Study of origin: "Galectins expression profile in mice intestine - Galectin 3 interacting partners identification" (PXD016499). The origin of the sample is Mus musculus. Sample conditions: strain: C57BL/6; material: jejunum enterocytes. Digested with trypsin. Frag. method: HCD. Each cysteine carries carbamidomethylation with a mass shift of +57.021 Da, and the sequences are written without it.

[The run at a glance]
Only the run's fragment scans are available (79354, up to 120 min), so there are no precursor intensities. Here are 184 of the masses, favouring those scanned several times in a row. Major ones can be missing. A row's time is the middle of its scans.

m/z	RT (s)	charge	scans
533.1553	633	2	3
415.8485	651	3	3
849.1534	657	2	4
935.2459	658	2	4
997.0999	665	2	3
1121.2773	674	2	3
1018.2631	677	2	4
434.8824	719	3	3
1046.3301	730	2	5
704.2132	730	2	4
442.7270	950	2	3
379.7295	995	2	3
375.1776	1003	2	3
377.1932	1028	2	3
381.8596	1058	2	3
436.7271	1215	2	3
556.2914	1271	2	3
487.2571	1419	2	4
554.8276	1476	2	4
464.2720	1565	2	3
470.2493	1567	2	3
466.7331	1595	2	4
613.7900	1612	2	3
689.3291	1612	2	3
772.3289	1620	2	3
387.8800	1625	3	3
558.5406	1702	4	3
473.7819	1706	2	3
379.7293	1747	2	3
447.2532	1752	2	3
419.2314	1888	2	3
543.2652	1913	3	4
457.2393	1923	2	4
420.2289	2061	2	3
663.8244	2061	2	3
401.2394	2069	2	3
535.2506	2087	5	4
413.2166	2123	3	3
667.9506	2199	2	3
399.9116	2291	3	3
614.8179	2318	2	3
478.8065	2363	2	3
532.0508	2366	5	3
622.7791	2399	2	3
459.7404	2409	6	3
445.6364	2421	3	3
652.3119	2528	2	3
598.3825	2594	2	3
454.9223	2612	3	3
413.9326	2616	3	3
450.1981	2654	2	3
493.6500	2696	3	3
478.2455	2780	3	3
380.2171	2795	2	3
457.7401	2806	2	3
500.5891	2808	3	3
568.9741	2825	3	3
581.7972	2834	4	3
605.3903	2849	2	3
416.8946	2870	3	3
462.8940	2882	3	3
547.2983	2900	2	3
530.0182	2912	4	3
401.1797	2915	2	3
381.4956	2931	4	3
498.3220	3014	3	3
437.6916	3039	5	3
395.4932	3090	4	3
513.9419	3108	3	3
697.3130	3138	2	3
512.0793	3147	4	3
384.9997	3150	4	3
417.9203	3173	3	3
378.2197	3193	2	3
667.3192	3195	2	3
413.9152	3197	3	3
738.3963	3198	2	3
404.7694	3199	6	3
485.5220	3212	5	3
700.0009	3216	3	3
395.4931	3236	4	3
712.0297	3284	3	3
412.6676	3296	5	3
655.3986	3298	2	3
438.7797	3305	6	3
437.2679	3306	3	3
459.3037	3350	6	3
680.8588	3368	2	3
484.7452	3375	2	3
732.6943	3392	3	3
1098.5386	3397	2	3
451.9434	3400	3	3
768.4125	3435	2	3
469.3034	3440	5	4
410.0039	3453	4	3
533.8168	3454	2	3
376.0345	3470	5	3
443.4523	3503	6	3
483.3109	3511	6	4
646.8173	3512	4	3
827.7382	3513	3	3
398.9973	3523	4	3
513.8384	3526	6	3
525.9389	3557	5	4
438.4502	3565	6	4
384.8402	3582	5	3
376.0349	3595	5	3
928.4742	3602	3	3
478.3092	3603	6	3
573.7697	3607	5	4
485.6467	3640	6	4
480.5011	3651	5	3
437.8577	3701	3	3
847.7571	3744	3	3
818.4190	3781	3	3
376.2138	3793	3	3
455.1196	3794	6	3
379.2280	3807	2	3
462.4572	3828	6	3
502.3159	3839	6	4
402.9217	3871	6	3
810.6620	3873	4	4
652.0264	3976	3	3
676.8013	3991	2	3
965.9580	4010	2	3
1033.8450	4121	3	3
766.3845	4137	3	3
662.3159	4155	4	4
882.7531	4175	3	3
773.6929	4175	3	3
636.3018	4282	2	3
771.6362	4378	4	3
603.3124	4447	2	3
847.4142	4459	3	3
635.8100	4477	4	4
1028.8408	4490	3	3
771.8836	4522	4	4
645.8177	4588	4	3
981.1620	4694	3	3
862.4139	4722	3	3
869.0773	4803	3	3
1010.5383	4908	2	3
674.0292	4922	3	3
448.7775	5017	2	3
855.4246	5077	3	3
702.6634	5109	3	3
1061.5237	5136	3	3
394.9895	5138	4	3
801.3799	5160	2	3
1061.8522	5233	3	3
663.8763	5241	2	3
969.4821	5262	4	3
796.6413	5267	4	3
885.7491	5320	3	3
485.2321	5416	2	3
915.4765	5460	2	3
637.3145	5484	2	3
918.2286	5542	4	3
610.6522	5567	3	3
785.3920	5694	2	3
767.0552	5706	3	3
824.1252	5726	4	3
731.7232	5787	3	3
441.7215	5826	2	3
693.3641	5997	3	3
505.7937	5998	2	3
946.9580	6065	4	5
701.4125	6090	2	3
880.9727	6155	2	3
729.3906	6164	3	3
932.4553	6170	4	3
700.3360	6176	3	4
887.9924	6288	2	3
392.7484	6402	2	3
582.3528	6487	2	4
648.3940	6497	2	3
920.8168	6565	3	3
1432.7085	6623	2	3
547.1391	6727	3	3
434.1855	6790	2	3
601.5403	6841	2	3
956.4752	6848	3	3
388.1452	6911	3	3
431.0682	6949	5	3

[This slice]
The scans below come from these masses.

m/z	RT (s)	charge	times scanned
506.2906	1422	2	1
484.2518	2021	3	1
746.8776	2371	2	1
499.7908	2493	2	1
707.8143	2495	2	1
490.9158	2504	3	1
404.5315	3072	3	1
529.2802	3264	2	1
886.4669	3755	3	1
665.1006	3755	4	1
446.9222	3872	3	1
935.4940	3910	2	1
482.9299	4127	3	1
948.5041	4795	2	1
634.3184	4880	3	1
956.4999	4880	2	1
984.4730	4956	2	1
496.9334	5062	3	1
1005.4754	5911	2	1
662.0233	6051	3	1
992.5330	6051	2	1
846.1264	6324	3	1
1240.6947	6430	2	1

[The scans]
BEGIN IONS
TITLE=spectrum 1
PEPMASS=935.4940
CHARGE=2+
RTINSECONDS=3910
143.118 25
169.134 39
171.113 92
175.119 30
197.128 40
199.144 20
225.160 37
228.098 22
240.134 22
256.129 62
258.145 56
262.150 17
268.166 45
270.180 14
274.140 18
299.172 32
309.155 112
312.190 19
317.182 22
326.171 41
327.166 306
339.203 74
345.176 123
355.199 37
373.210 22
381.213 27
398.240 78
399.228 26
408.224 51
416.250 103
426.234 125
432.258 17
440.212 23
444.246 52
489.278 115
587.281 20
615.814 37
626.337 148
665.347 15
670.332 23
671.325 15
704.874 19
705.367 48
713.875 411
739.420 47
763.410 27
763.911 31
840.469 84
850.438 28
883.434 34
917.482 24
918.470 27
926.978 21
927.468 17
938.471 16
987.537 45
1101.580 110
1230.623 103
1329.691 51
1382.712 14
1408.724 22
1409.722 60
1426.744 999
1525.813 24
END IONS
Candidate: VASSVPVENFTIHGGLSR (0.99)
Peak assignments: y1+ (175.119), y2+ (262.150), y4+ (432.258), y5+ (489.278), y6+ (626.337), y7+ (739.420), y8+ (840.469), y9+ (987.537), y10+ (1101.580), y11+ (1230.623), y11++ (615.814), y12+ (1329.691), y12++ (665.347), y13+ (1426.744), y13++ (713.875), y14+ (1525.813), y14++ (763.410), y16++ (850.438), b2+ (171.113), b3+ (258.145), b4+ (345.176), b5+ (444.246), y13-H2O+ (1408.724), y13-NH3+ (1409.722), y13-H2O++ (704.874), y13-NH3++ (705.367), b3-H2O+ (240.134), b4-H2O+ (327.166), b5-H2O+ (426.234), a2+ (143.118), a4+ (317.182), a5+ (416.250), precursor-NH3++ (926.978), internal-VP-CO (169.134), internal-VP (197.128), internal-SSV-H2O (256.129), internal-SSV (274.140), internal-PVE (326.171), internal-PVEN (440.212), internal-PVENF (587.281), y14++ M+1 (763.911)

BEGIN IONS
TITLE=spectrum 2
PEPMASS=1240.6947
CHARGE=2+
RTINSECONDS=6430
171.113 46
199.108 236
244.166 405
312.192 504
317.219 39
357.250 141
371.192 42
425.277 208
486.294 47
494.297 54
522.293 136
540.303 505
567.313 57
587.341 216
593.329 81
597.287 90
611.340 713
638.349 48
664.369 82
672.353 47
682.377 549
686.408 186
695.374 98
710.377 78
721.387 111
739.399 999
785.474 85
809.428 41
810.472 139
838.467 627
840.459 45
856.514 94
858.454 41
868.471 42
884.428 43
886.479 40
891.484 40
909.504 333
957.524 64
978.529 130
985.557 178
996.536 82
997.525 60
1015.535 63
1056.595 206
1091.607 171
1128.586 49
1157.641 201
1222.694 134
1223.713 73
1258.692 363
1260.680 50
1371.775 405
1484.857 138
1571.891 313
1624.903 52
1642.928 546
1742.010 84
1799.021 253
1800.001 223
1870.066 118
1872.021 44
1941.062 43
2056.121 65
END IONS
Candidate: [+26.0157]-TALLDAAGVASLLTTAEAVVTEIPK (0.90)
Peak assignments: y2+ (244.166), y3+ (357.250), y4+ (486.294), y5+ (587.341), y6+ (686.408), y7+ (785.474), y8+ (856.514), y9+ (985.557), y10+ (1056.595), y11+ (1157.641), y12+ (1258.692), y13+ (1371.775), y14+ (1484.857), y15+ (1571.891), y16+ (1642.928), y17+ (1742.010), y18+ (1799.021), y19+ (1870.066), y21+ (2056.121), b2+ (199.108), b3+ (312.192), b4+ (425.277), b5+ (540.303), b6+ (611.340), b7+ (682.377), b8+ (739.399), b9+ (838.467), b10+ (909.504), b11+ (996.536), b13+ (1222.694), b5-H2O+ (522.293), b6-H2O+ (593.329), b7-H2O+ (664.369), b8-H2O+ (721.387), b11-H2O+ (978.529), b12-H2O+ (1091.607), a2+ (171.113), a9+ (810.472), internal-LDAA (371.192)

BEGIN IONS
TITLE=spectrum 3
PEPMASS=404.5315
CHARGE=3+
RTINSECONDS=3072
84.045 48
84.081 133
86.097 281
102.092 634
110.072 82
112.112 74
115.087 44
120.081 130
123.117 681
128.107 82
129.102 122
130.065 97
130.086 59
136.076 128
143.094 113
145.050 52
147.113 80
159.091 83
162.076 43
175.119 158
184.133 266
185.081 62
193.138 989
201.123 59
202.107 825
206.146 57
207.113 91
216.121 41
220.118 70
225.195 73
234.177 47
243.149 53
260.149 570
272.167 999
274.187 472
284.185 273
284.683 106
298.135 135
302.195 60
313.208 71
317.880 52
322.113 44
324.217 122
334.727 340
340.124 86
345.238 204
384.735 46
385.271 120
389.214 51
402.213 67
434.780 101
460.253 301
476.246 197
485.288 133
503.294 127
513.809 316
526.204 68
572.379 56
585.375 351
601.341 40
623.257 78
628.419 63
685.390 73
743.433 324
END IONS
Candidate: SDHWPLSDVR (0.90)
Peak assignments: y1+ (175.119), y2+ (274.187), y3+ (389.214), y4+ (476.246), b3+ (340.124), b4+ (526.204), b5+ (623.257), b3-H2O+ (322.113), Imm-L/I (86.097), Imm-H (110.072), Imm-W (159.091)

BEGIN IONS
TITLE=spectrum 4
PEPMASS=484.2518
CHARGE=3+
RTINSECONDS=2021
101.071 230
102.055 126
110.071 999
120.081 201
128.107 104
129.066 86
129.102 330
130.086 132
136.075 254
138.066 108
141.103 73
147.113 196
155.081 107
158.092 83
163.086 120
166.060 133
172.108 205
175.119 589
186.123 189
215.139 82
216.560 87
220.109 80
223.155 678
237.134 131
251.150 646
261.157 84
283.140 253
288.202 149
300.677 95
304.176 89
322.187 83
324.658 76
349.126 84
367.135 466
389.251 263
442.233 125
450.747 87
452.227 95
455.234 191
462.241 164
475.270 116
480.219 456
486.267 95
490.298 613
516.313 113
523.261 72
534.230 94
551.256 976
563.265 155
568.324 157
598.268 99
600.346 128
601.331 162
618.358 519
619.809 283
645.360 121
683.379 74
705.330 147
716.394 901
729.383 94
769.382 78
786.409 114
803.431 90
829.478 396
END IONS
Candidate: DNHLAPGQQTTLR (0.99)
Peak assignments: y1+ (175.119), y2+ (288.202), y3+ (389.251), y4+ (490.298), y5+ (618.358), y7+ (803.431), y8++ (450.747), y9++ (486.267), b3+ (367.135), b4+ (480.219), b5+ (551.256), b6++ (324.658), b7+ (705.330), y1-NH3+ (158.092), y3-H2O++ (186.123), y5-H2O+ (600.346), y5-NH3+ (601.331), y5-H2O++ (300.677), y6-NH3+ (729.383), y7-NH3+ (786.409), y8-NH3++ (442.233), b3-H2O+ (349.126), b5-NH3+ (534.230), a4+ (452.227), a5+ (523.261), internal-PG (155.081), internal-TL (215.139), internal-HL-CO (223.155), internal-HL (251.150), internal-PGQ (283.140), internal-HLA (322.187), Imm-Q (101.071), Imm-H (110.071)

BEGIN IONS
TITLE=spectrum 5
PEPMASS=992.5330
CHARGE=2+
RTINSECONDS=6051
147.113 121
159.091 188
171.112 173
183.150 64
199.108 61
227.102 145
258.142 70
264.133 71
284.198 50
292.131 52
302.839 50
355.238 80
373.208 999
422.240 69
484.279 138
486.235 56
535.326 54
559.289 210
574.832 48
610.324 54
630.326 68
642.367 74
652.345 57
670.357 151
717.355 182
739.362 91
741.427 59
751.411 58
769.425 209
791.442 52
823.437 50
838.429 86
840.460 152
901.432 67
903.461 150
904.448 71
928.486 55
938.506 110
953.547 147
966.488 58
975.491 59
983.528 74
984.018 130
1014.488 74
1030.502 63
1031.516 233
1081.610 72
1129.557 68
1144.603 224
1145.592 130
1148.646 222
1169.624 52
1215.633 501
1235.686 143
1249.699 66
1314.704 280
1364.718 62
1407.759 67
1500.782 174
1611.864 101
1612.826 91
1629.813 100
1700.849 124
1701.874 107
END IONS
Candidate: [+42.0106]-KLAEWVAIQSVSAWPEK (0.90)
Peak assignments: y1+ (147.113), y3+ (373.208), y4+ (559.289), y5+ (630.326), y6+ (717.355), y8+ (903.461), y9+ (1031.516), y10+ (1144.603), y11+ (1215.633), y12+ (1314.704), y13+ (1500.782), y14+ (1629.813), y15+ (1700.849), b1+ (171.112), b2+ (284.198), b3+ (355.238), b4+ (484.279), b5+ (670.357), b6+ (769.425), b7+ (840.460), b8+ (953.547), b9+ (1081.610), b14+ (1611.864), y2-H2O+ (258.142), y9-NH3+ (1014.488), y14-NH3+ (1612.826), b5-H2O+ (652.345), b6-H2O+ (751.411), b7-NH3+ (823.437), b11-H2O+ (1249.699), b13-H2O+ (1407.759), a6+ (741.427), precursor-H2O++ (983.528), precursor-NH3++ (984.018), internal-PE-CO (199.108), internal-PE (227.102), internal-AEWV (486.235), Imm-W (159.091)

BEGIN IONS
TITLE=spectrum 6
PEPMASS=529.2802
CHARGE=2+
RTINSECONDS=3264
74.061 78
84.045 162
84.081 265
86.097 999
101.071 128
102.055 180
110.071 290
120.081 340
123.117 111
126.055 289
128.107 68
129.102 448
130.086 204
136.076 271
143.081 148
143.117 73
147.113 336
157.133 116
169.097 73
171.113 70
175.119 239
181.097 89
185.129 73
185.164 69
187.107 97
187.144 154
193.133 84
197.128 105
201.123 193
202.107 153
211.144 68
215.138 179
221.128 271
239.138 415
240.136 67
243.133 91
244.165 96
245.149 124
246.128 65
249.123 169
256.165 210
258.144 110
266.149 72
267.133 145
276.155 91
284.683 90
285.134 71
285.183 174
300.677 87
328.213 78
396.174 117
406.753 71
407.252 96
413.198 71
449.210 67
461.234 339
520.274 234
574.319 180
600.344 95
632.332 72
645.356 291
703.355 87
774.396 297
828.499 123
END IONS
Candidate: [+42.0106]-QLEALGQEK (0.75); other (0.25)
Peak assignments: y1+ (147.113), y2+ (276.155), y4+ (461.234), y5+ (574.319), y6+ (645.356), y7+ (774.396), b3+ (413.198), y1-H2O+ (129.102), y1-NH3+ (130.086), y2-H2O+ (258.144), b2-H2O+ (266.149), b2-NH3+ (267.133), b3-NH3+ (396.174), a1+ (143.081), a2+ (256.165), precursor-H2O++ (520.274), Imm-E-H2O (84.045), Imm-K-NH3 (84.081), Imm-L/I (86.097), Imm-Q (101.071), Imm-E (102.055)

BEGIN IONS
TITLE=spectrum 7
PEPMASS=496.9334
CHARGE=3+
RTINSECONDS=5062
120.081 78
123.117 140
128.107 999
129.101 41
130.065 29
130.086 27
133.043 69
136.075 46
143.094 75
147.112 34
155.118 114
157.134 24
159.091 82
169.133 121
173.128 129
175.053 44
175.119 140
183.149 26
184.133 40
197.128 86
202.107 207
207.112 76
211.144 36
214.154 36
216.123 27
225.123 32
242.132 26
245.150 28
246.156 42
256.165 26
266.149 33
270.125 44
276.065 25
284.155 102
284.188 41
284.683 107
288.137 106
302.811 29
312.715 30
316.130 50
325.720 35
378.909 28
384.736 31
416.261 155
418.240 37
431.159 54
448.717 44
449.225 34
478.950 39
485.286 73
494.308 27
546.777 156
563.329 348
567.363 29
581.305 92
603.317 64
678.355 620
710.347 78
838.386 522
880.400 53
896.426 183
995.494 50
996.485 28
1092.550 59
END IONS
Candidate: [+42.0106]-LQLPVWEYKDR (0.80); other (0.20)
Peak assignments: y1+ (175.119), y3+ (418.240), y4+ (581.305), y5+ (710.347), y6+ (896.426), y6++ (448.717), y7+ (995.494), y8+ (1092.550), y8++ (546.777), y9++ (603.317), b2-H2O+ (266.149), a1+ (128.107), a2+ (256.165), Imm-Y (136.075), Imm-W (159.091)

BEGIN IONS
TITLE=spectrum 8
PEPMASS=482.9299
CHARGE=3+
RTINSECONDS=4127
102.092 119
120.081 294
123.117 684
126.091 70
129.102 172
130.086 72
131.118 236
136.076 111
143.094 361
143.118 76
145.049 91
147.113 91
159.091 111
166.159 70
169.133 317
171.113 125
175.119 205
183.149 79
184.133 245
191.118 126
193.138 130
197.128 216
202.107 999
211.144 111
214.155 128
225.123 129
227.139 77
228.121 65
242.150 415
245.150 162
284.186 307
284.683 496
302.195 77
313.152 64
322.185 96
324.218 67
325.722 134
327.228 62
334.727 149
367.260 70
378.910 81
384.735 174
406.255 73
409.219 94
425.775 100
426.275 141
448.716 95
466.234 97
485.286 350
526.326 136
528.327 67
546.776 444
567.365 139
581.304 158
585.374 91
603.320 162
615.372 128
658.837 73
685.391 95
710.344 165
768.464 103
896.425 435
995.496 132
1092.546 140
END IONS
Candidate: LQLPVWEYKDR (0.99)
Peak assignments: y1+ (175.119), y4+ (581.304), y5+ (710.344), y6+ (896.425), y6++ (448.716), y7+ (995.496), y8+ (1092.546), y8++ (546.776), y9++ (603.320), b2+ (242.150), y10-NH3++ (658.837), b2-NH3+ (225.123), a2+ (214.155), Imm-Y (136.076), Imm-W (159.091)

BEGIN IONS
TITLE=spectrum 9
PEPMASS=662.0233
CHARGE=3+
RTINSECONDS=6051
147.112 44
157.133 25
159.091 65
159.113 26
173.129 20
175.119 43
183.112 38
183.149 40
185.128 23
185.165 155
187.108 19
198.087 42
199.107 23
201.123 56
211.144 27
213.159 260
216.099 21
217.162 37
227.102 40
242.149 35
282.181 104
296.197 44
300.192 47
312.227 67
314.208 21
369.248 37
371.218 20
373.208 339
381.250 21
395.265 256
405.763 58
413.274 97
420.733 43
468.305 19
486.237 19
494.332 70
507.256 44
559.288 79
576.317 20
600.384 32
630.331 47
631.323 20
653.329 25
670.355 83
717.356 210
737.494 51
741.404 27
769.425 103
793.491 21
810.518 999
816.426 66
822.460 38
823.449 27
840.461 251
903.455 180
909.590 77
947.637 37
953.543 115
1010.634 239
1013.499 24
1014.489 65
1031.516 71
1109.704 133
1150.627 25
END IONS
The same neutral mass as scan 5, at another charge and at about the same time. Shared peaks include that scan's b7+, b8+, y1+, y3+, y4+, y6+, y8+ and y9+.
Candidate: [+42.0106]-KLAEWVAIQSVSAWPEK (0.75); other (0.25)
Peak assignments: y1+ (147.112), y3+ (373.208), y3++ (187.108), y4+ (559.288), y6+ (717.356), y7+ (816.426), y8+ (903.455), y9+ (1031.516), b5+ (670.355), b6+ (769.425), b7+ (840.461), b7++ (420.733), b8+ (953.543), y9-H2O+ (1013.499), y9-NH3+ (1014.489), y9-H2O++ (507.256), b5-NH3+ (653.329), b10-H2O+ (1150.627), internal-AEWV (486.237), Imm-W (159.091)

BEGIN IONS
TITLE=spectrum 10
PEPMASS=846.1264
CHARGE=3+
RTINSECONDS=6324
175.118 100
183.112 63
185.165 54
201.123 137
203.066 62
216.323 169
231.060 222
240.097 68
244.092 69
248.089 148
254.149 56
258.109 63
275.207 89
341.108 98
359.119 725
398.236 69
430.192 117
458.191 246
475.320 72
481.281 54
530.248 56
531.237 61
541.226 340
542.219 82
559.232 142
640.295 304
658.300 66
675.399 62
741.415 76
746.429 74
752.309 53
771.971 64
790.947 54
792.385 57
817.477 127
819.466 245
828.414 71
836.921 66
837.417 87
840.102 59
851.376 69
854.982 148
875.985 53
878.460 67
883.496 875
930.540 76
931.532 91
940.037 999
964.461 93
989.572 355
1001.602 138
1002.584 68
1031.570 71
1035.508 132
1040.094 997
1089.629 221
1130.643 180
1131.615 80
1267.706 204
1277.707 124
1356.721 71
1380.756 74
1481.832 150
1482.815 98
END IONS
Candidate: DDQVTVIGAGVTLHEALAAAESLKK (0.99)
Peak assignments: y2+ (275.207), y4+ (475.320), y6+ (675.399), y7+ (746.429), y8+ (817.477), y10+ (1001.602), y11+ (1130.643), y12+ (1267.706), y14+ (1481.832), y14++ (741.415), y15++ (790.947), y16++ (819.466), y17++ (854.982), y18++ (883.496), y19++ (940.037), y20++ (989.572), y21++ (1040.094), y22++ (1089.629), b2+ (231.060), b3+ (359.119), b4+ (458.191), b5+ (559.232), b6+ (658.300), b8+ (828.414), y19-NH3++ (931.532), y21-NH3++ (1031.570), b3-H2O+ (341.108), b5-H2O+ (541.226), b5-NH3+ (542.219), b6-H2O+ (640.295), a2+ (203.066), a4+ (430.192), a5+ (531.237), internal-VT-H2O (183.112), internal-VT (201.123), internal-DQ (244.092)

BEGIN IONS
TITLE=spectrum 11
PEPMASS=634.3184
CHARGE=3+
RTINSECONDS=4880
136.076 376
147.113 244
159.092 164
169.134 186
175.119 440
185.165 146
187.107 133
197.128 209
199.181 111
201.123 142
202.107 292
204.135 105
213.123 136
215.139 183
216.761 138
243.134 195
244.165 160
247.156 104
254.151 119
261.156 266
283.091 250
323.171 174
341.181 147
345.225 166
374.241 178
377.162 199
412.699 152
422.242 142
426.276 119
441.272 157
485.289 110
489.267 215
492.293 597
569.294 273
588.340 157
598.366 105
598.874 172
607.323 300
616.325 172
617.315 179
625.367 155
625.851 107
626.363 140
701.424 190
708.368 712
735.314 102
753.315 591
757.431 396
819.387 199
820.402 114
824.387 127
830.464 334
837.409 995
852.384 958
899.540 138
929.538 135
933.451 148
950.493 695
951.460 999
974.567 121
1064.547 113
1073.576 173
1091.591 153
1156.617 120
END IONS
Candidate: [+42.0106]-VSQHGSDVVIETDFGLR (0.45); other (0.55)
Peak assignments: y1+ (175.119), y3+ (345.225), y4+ (492.293), y5+ (607.323), y6+ (708.368), y7+ (837.409), y8+ (950.493), b7+ (753.315), b7++ (377.162), b8+ (852.384), b9+ (951.460), b10+ (1064.547), b9-H2O+ (933.451), a2+ (201.123), a8+ (824.387), internal-IE-CO (215.139), internal-IE (243.134), internal-VVIE (441.272)

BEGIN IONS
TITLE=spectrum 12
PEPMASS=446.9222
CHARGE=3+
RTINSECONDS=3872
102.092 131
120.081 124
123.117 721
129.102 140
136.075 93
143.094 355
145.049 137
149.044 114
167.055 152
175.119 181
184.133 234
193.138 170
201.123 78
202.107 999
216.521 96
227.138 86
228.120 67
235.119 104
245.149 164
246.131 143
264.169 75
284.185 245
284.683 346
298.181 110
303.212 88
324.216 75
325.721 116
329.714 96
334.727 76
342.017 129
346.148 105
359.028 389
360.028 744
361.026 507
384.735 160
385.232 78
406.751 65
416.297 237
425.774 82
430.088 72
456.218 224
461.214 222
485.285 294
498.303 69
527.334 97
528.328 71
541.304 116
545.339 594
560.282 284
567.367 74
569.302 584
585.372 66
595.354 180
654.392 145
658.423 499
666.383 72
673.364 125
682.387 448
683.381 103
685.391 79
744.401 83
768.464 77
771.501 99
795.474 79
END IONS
Candidate: no peptide assigned

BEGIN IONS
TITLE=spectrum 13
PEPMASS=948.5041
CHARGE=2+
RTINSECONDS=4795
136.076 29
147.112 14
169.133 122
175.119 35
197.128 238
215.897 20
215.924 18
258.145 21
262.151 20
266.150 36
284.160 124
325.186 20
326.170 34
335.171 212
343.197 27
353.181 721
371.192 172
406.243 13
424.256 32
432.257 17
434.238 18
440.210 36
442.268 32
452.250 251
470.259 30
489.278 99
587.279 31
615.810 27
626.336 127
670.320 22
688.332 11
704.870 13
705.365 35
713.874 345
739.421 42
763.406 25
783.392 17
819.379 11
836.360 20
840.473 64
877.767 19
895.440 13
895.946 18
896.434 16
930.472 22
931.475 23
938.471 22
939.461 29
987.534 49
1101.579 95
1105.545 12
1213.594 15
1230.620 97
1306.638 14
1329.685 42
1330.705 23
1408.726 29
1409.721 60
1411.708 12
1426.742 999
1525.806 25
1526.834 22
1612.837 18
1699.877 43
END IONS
Relative to scan 1, this peptide measures about 26.02 Da heavier. Recurring here: scan 1's y10+, y11+, y11++, y12+, y13+, y13++, y14+ and y14++. Moved by the same mass: that scan's b2+ to 197.128, b3+ to 284.160, b4+ to 371.192, b5+ to 470.259.
Candidate: [+26.0157]-VASSVPVENFTIHGGLSR (0.90)
Peak assignments: y1+ (175.119), y2+ (262.151), y4+ (432.257), y5+ (489.278), y6+ (626.336), y7+ (739.421), y8+ (840.473), y9+ (987.534), y10+ (1101.579), y11+ (1230.620), y11++ (615.810), y12+ (1329.685), y13+ (1426.742), y13++ (713.874), y14+ (1525.806), y14++ (763.406), y15+ (1612.837), y16+ (1699.877), b2+ (197.128), b3+ (284.160), b4+ (371.192), b5+ (470.259), y11-NH3+ (1213.594), y13-H2O+ (1408.726), y13-NH3+ (1409.721), y13-H2O++ (704.870), y13-NH3++ (705.365), b3-H2O+ (266.150), b4-H2O+ (353.181), b5-H2O+ (452.250), a2+ (169.133), a4+ (343.197), a5+ (442.268), internal-GLS (258.145), internal-PVE (326.170), internal-PVEN (440.210), internal-PVENF (587.279), internal-PVENFT (688.332)

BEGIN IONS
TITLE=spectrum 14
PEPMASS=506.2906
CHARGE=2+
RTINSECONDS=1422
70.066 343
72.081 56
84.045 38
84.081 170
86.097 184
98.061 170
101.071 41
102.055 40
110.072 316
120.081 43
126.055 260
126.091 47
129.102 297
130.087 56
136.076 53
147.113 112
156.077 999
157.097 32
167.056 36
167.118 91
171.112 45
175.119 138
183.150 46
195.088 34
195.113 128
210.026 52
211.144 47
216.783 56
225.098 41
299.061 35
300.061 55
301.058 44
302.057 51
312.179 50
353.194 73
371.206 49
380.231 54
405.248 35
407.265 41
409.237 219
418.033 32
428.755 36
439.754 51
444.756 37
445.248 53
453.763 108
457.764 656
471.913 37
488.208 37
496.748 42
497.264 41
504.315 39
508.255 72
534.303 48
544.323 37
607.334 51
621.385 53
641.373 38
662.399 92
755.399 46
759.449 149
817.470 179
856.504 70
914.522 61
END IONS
Candidate: PPPLVHSKH (0.98)
Peak assignments: y1+ (156.077), y3+ (371.206), y4+ (508.255), y5+ (607.334), y7+ (817.470), y7++ (409.237), y8+ (914.522), y8++ (457.764), b2+ (195.113), b4+ (405.248), b5+ (504.315), b6+ (641.373), b8+ (856.504), b8++ (428.755), y3-H2O+ (353.194), a2+ (167.118), internal-PL-CO (183.150), internal-PL (211.144), internal-HS (225.098), internal-PPLV (407.265), internal-PLVHS (534.303), internal-PPLVH (544.323), internal-PLVHSK (662.399), Imm-P (70.066), Imm-V (72.081), Imm-K-NH3 (84.081), Imm-L/I (86.097), Imm-H (110.072)

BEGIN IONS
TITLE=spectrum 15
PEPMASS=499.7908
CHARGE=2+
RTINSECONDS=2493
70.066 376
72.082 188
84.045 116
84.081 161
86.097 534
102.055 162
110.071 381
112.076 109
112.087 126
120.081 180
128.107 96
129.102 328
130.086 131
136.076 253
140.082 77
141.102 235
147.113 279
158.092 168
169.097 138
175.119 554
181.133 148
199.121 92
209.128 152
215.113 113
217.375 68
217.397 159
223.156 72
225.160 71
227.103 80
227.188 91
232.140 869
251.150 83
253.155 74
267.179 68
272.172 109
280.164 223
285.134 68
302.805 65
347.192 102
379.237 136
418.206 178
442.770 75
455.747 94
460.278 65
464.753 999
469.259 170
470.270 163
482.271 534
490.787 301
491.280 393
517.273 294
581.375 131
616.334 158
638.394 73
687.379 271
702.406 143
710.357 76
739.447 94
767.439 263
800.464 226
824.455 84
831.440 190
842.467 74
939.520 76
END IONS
Candidate: [+42.0106]-RIAVVGEGR (0.85); other (0.15)
Peak assignments: y1+ (175.119), y2+ (232.140), y4+ (418.206), y5+ (517.273), y6+ (616.334), y7+ (687.379), y8+ (800.464), b1+ (199.121), b5+ (581.375), b6+ (638.394), b7+ (767.439), b8+ (824.455), y1-NH3+ (158.092), y2-NH3+ (215.113), a7+ (739.447), precursor-H2O++ (490.787), precursor-NH3++ (491.280), Imm-V (72.082), Imm-E-H2O (84.045), Imm-L/I (86.097), Imm-E (102.055), Imm-R-NH3 (112.087)

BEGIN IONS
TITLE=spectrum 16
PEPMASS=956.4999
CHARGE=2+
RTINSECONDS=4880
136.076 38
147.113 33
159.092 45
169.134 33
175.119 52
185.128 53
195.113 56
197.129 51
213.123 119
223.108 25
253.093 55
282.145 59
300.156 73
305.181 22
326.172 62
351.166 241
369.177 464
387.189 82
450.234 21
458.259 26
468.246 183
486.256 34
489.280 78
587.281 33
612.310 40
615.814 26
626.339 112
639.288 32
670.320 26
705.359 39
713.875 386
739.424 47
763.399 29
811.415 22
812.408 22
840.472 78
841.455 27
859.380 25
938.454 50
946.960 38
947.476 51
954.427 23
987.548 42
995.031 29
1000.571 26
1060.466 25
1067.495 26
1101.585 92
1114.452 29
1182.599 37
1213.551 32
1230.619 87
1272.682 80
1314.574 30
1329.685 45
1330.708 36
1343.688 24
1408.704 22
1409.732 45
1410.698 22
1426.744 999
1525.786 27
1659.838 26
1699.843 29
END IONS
Compared with scan 1, the neutral mass is about 42.01 Da heavier. Recurring here: that scan's y10+, y11+, y11++, y12+, y13+, y13++, y14+ and y14++. Moved by the same mass: scan 1's b2+ to 213.123, b3+ to 300.156, b4+ to 387.189, b5+ to 486.256.
Candidate: [+42.0106]-VASSVPVENFTIHGGLSR (0.90)
Peak assignments: y1+ (175.119), y5+ (489.280), y6+ (626.339), y7+ (739.424), y8+ (840.472), y9+ (987.548), y10+ (1101.585), y11+ (1230.619), y11++ (615.814), y12+ (1329.685), y13+ (1426.744), y13++ (713.875), y14+ (1525.786), y14++ (763.399), y16+ (1699.843), b2+ (213.123), b3+ (300.156), b4+ (387.189), b5+ (486.256), b8+ (811.415), y13-NH3+ (1409.732), y13-NH3++ (705.359), b2-H2O+ (195.113), b3-H2O+ (282.145), b4-H2O+ (369.177), b5-H2O+ (468.246), a2+ (185.128), a5+ (458.259), internal-VP-CO (169.134), internal-VP (197.129), internal-PVE (326.172), internal-PVENF (587.281)

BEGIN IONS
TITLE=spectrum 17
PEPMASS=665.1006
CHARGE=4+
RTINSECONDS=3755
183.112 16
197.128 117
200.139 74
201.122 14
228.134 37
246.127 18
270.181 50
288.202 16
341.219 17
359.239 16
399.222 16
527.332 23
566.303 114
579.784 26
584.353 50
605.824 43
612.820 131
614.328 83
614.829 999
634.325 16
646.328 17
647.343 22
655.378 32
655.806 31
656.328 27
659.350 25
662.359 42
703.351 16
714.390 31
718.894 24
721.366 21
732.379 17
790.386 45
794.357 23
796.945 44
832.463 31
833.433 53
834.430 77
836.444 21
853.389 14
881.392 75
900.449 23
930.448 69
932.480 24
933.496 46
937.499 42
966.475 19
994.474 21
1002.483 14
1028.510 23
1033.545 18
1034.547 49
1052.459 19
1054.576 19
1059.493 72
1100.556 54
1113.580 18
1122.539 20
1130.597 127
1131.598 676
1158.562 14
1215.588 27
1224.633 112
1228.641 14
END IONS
Candidate: RYLGGSSCIAGVLVPVQGEPGRQEK (0.99)
Peak assignments: y6+ (714.390), y8+ (900.449), y9+ (1028.510), y11+ (1224.633), y11++ (612.820), y12++ (662.359), y13++ (718.894), y15++ (796.945), y16++ (832.463), y24+++ (834.430), b6+ (634.325), b7+ (721.366), b8+ (881.392), b9+ (994.474), b11+ (1122.539), b7-H2O+ (703.351)

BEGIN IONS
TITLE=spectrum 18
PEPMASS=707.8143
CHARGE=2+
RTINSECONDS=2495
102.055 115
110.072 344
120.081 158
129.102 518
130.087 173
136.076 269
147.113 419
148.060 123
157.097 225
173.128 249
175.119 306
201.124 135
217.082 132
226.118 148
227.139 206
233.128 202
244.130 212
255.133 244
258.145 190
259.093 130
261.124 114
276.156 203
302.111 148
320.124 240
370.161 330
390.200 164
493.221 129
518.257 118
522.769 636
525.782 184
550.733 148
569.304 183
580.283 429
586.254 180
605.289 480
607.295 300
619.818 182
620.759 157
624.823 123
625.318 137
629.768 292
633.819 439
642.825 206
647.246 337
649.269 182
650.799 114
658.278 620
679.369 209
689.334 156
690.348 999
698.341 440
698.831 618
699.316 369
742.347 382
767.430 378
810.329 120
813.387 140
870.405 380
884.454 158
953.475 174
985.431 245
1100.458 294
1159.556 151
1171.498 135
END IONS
Candidate: VGSADDGAHSQNEK (0.99)
Peak assignments: y1+ (147.113), y2+ (276.156), y3+ (390.200), y4+ (518.257), y5+ (605.289), y6+ (742.347), y7+ (813.387), y8+ (870.405), y9+ (985.431), y9++ (493.221), y10+ (1100.458), y10++ (550.733), y11+ (1171.498), y11++ (586.254), y12++ (629.768), y13++ (658.278), b2+ (157.097), b3+ (244.130), b9+ (810.329), y1-NH3+ (130.087), y2-H2O+ (258.145), y12-H2O++ (620.759), y13-H2O++ (649.269), b3-H2O+ (226.118), a2+ (129.102), Imm-E (102.055), Imm-H (110.072)

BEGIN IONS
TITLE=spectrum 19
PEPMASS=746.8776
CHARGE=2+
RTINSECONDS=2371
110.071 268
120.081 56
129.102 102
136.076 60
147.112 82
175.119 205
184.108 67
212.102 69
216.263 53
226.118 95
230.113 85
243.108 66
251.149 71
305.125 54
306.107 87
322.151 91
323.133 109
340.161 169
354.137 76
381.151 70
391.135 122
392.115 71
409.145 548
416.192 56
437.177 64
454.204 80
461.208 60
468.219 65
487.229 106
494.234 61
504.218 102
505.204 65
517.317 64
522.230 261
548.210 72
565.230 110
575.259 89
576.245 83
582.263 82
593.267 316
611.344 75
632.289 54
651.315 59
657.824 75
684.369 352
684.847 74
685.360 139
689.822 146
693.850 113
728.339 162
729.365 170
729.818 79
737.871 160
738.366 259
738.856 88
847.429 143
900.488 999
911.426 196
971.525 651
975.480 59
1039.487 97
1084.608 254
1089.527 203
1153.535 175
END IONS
Candidate: unidentified

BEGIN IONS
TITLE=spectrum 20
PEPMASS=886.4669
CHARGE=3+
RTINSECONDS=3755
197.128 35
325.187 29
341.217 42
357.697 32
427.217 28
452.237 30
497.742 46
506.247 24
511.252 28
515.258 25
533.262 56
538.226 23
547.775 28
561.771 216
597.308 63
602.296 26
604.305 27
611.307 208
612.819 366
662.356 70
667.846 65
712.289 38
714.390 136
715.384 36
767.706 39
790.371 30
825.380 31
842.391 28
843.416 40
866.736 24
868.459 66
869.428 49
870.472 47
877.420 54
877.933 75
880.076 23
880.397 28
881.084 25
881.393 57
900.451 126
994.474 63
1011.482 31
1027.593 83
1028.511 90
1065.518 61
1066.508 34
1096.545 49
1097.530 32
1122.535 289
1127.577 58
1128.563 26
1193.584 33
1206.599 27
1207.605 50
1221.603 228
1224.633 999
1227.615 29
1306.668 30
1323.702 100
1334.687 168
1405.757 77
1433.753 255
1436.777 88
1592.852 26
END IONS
The same neutral mass as scan 17, at another charge and at about the same time. The peaks in common include that scan's b9+, b11+, y6+, y8+, y9+, y11+, y11++ and y12++.
Candidate: RYLGGSSCIAGVLVPVQGEPGRQEK (0.99)
Peak assignments: y6+ (714.390), y6++ (357.697), y8+ (900.451), y9+ (1028.511), y10+ (1127.577), y11+ (1224.633), y11++ (612.819), y12+ (1323.702), y12++ (662.356), y13+ (1436.777), b8+ (881.393), b9+ (994.474), b9++ (497.742), b10+ (1065.518), b10++ (533.262), b11+ (1122.535), b11++ (561.771), b12+ (1221.603), b12++ (611.307), b13+ (1334.687), b13++ (667.846), b14+ (1433.753), y9-NH3+ (1011.482), y9-NH3++ (506.247), y11-NH3+ (1207.605), y11-NH3++ (604.305), y12-NH3+ (1306.668), b12-H2O++ (602.296), b17-H2O++ (870.472), a14+ (1405.757), internal-VP (197.128), internal-PVQ (325.187), internal-IAGV (341.217), internal-PVQGE (511.252)

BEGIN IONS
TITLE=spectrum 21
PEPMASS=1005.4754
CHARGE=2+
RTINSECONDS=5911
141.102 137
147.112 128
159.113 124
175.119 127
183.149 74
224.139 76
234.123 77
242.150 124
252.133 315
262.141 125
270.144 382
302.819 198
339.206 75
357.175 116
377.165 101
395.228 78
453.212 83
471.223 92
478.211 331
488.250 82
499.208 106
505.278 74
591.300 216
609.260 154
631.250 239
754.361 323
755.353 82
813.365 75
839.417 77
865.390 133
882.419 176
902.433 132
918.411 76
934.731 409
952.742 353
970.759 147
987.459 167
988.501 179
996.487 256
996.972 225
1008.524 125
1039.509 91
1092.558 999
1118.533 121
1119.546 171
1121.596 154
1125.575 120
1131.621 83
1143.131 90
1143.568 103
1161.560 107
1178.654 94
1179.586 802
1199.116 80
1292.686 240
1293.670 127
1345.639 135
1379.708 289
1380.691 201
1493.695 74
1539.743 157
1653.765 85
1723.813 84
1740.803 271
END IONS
Candidate: [+42.0106]-VQSNCSLSPIQYLTDDK (0.85); other (0.15)
Peak assignments: y1+ (147.112), y2+ (262.141), y3+ (377.165), y4+ (478.211), y5+ (591.300), y6+ (754.361), y7+ (882.419), y9+ (1092.558), y10+ (1179.586), y11+ (1292.686), y12+ (1379.708), y13+ (1539.743), y14+ (1653.765), y15+ (1740.803), b2+ (270.144), b3+ (357.175), b4+ (471.223), b5+ (631.250), b8+ (918.411), y7-NH3+ (865.390), y10-H2O+ (1161.560), y15-NH3+ (1723.813), b2-H2O+ (252.133), b4-H2O+ (453.212), b7-H2O+ (813.365), a2+ (242.150), precursor-H2O++ (996.487), precursor-NH3++ (996.972)

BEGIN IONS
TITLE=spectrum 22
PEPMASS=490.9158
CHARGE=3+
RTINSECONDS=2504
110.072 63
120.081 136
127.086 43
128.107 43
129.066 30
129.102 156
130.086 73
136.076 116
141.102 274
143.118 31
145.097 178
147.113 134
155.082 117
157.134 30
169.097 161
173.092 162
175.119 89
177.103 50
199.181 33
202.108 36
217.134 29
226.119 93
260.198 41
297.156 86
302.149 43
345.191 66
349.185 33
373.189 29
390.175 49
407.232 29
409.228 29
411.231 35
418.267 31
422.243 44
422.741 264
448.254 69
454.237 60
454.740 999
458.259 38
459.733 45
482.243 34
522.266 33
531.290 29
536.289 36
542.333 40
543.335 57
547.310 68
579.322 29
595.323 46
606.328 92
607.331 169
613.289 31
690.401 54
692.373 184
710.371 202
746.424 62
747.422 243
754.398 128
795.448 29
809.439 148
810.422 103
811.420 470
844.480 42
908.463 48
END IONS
Candidate: PAQPQEQPFVSSR (0.95)
Peak assignments: y1+ (175.119), y3+ (349.185), y4+ (448.254), y5+ (595.323), y6+ (692.373), b2+ (169.097), b3+ (297.156), b5+ (522.266), a2+ (141.102), Imm-F (120.081)

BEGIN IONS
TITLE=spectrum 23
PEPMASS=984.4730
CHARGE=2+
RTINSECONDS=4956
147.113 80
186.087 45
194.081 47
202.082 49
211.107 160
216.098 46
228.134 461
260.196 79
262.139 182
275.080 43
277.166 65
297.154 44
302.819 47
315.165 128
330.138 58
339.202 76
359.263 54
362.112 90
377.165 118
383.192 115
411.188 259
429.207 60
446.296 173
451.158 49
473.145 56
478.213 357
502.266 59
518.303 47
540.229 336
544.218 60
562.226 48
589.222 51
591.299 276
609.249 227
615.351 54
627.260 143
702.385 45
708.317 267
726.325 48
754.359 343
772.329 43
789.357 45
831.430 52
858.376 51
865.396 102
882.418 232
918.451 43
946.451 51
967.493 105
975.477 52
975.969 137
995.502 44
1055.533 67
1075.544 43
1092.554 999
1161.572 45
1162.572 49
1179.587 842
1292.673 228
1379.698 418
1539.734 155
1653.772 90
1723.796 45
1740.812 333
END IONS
Compared with scan 21, this peptide measures about 42.00 Da lighter. Shared peaks include that scan's y7+, y9+, y10+, y11+, y12+, y13+, y14+ and y15+. Moved by the same mass: scan 21's b2+ to 228.134, b3+ to 315.165, b4+ to 429.207.
Candidate: VQSNCSLSPIQYLTDDK (0.99)
Peak assignments: y1+ (147.113), y2+ (262.139), y3+ (377.165), y4+ (478.213), y5+ (591.299), y6+ (754.359), y7+ (882.418), y8+ (995.502), y9+ (1092.554), y10+ (1179.587), y11+ (1292.673), y12+ (1379.698), y13+ (1539.734), y14+ (1653.772), y15+ (1740.812), b2+ (228.134), b3+ (315.165), b4+ (429.207), b7+ (789.357), y7-NH3+ (865.396), y10-H2O+ (1161.572), y15-NH3+ (1723.796), b2-NH3+ (211.107), b3-H2O+ (297.154), b7-NH3+ (772.329), b8-H2O+ (858.376), internal-SN (202.082), internal-QS (216.098), internal-NC (275.080), internal-QSN (330.138), internal-PIQ (339.202), internal-SNC (362.112), internal-PIQY (502.266), internal-PIQYL (615.351), y10-H2O+ M+1 (1162.572)

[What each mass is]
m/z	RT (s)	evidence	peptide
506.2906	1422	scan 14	PPPLVHSKH
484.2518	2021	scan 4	DNHLAPGQQTTLR
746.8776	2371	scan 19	unlabelled
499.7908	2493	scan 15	[+42.0106]-RIAVVGEGR
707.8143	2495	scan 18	VGSADDGAHSQNEK
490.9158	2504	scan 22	PAQPQEQPFVSSR
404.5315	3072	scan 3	SDHWPLSDVR
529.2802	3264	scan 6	[+42.0106]-QLEALGQEK (uncertain)
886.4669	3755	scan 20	RYLGGSSCIAGVLVPVQGEPGRQEK
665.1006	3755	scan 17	RYLGGSSCIAGVLVPVQGEPGRQEK
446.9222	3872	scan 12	unlabelled
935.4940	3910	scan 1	VASSVPVENFTIHGGLSR
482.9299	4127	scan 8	LQLPVWEYKDR
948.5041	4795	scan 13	[+26.0157]-VASSVPVENFTIHGGLSR
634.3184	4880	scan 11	[+42.0106]-VSQHGSDVVIETDFGLR (only a guess)
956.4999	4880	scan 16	[+42.0106]-VASSVPVENFTIHGGLSR
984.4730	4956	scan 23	VQSNCSLSPIQYLTDDK
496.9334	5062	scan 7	[+42.0106]-LQLPVWEYKDR (uncertain)
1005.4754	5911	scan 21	[+42.0106]-VQSNCSLSPIQYLTDDK
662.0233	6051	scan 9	[+42.0106]-KLAEWVAIQSVSAWPEK (uncertain)
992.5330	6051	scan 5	[+42.0106]-KLAEWVAIQSVSAWPEK
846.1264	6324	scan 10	DDQVTVIGAGVTLHEALAAAESLKK
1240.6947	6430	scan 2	[+26.0157]-TALLDAAGVASLLTTAEAVVTEIPK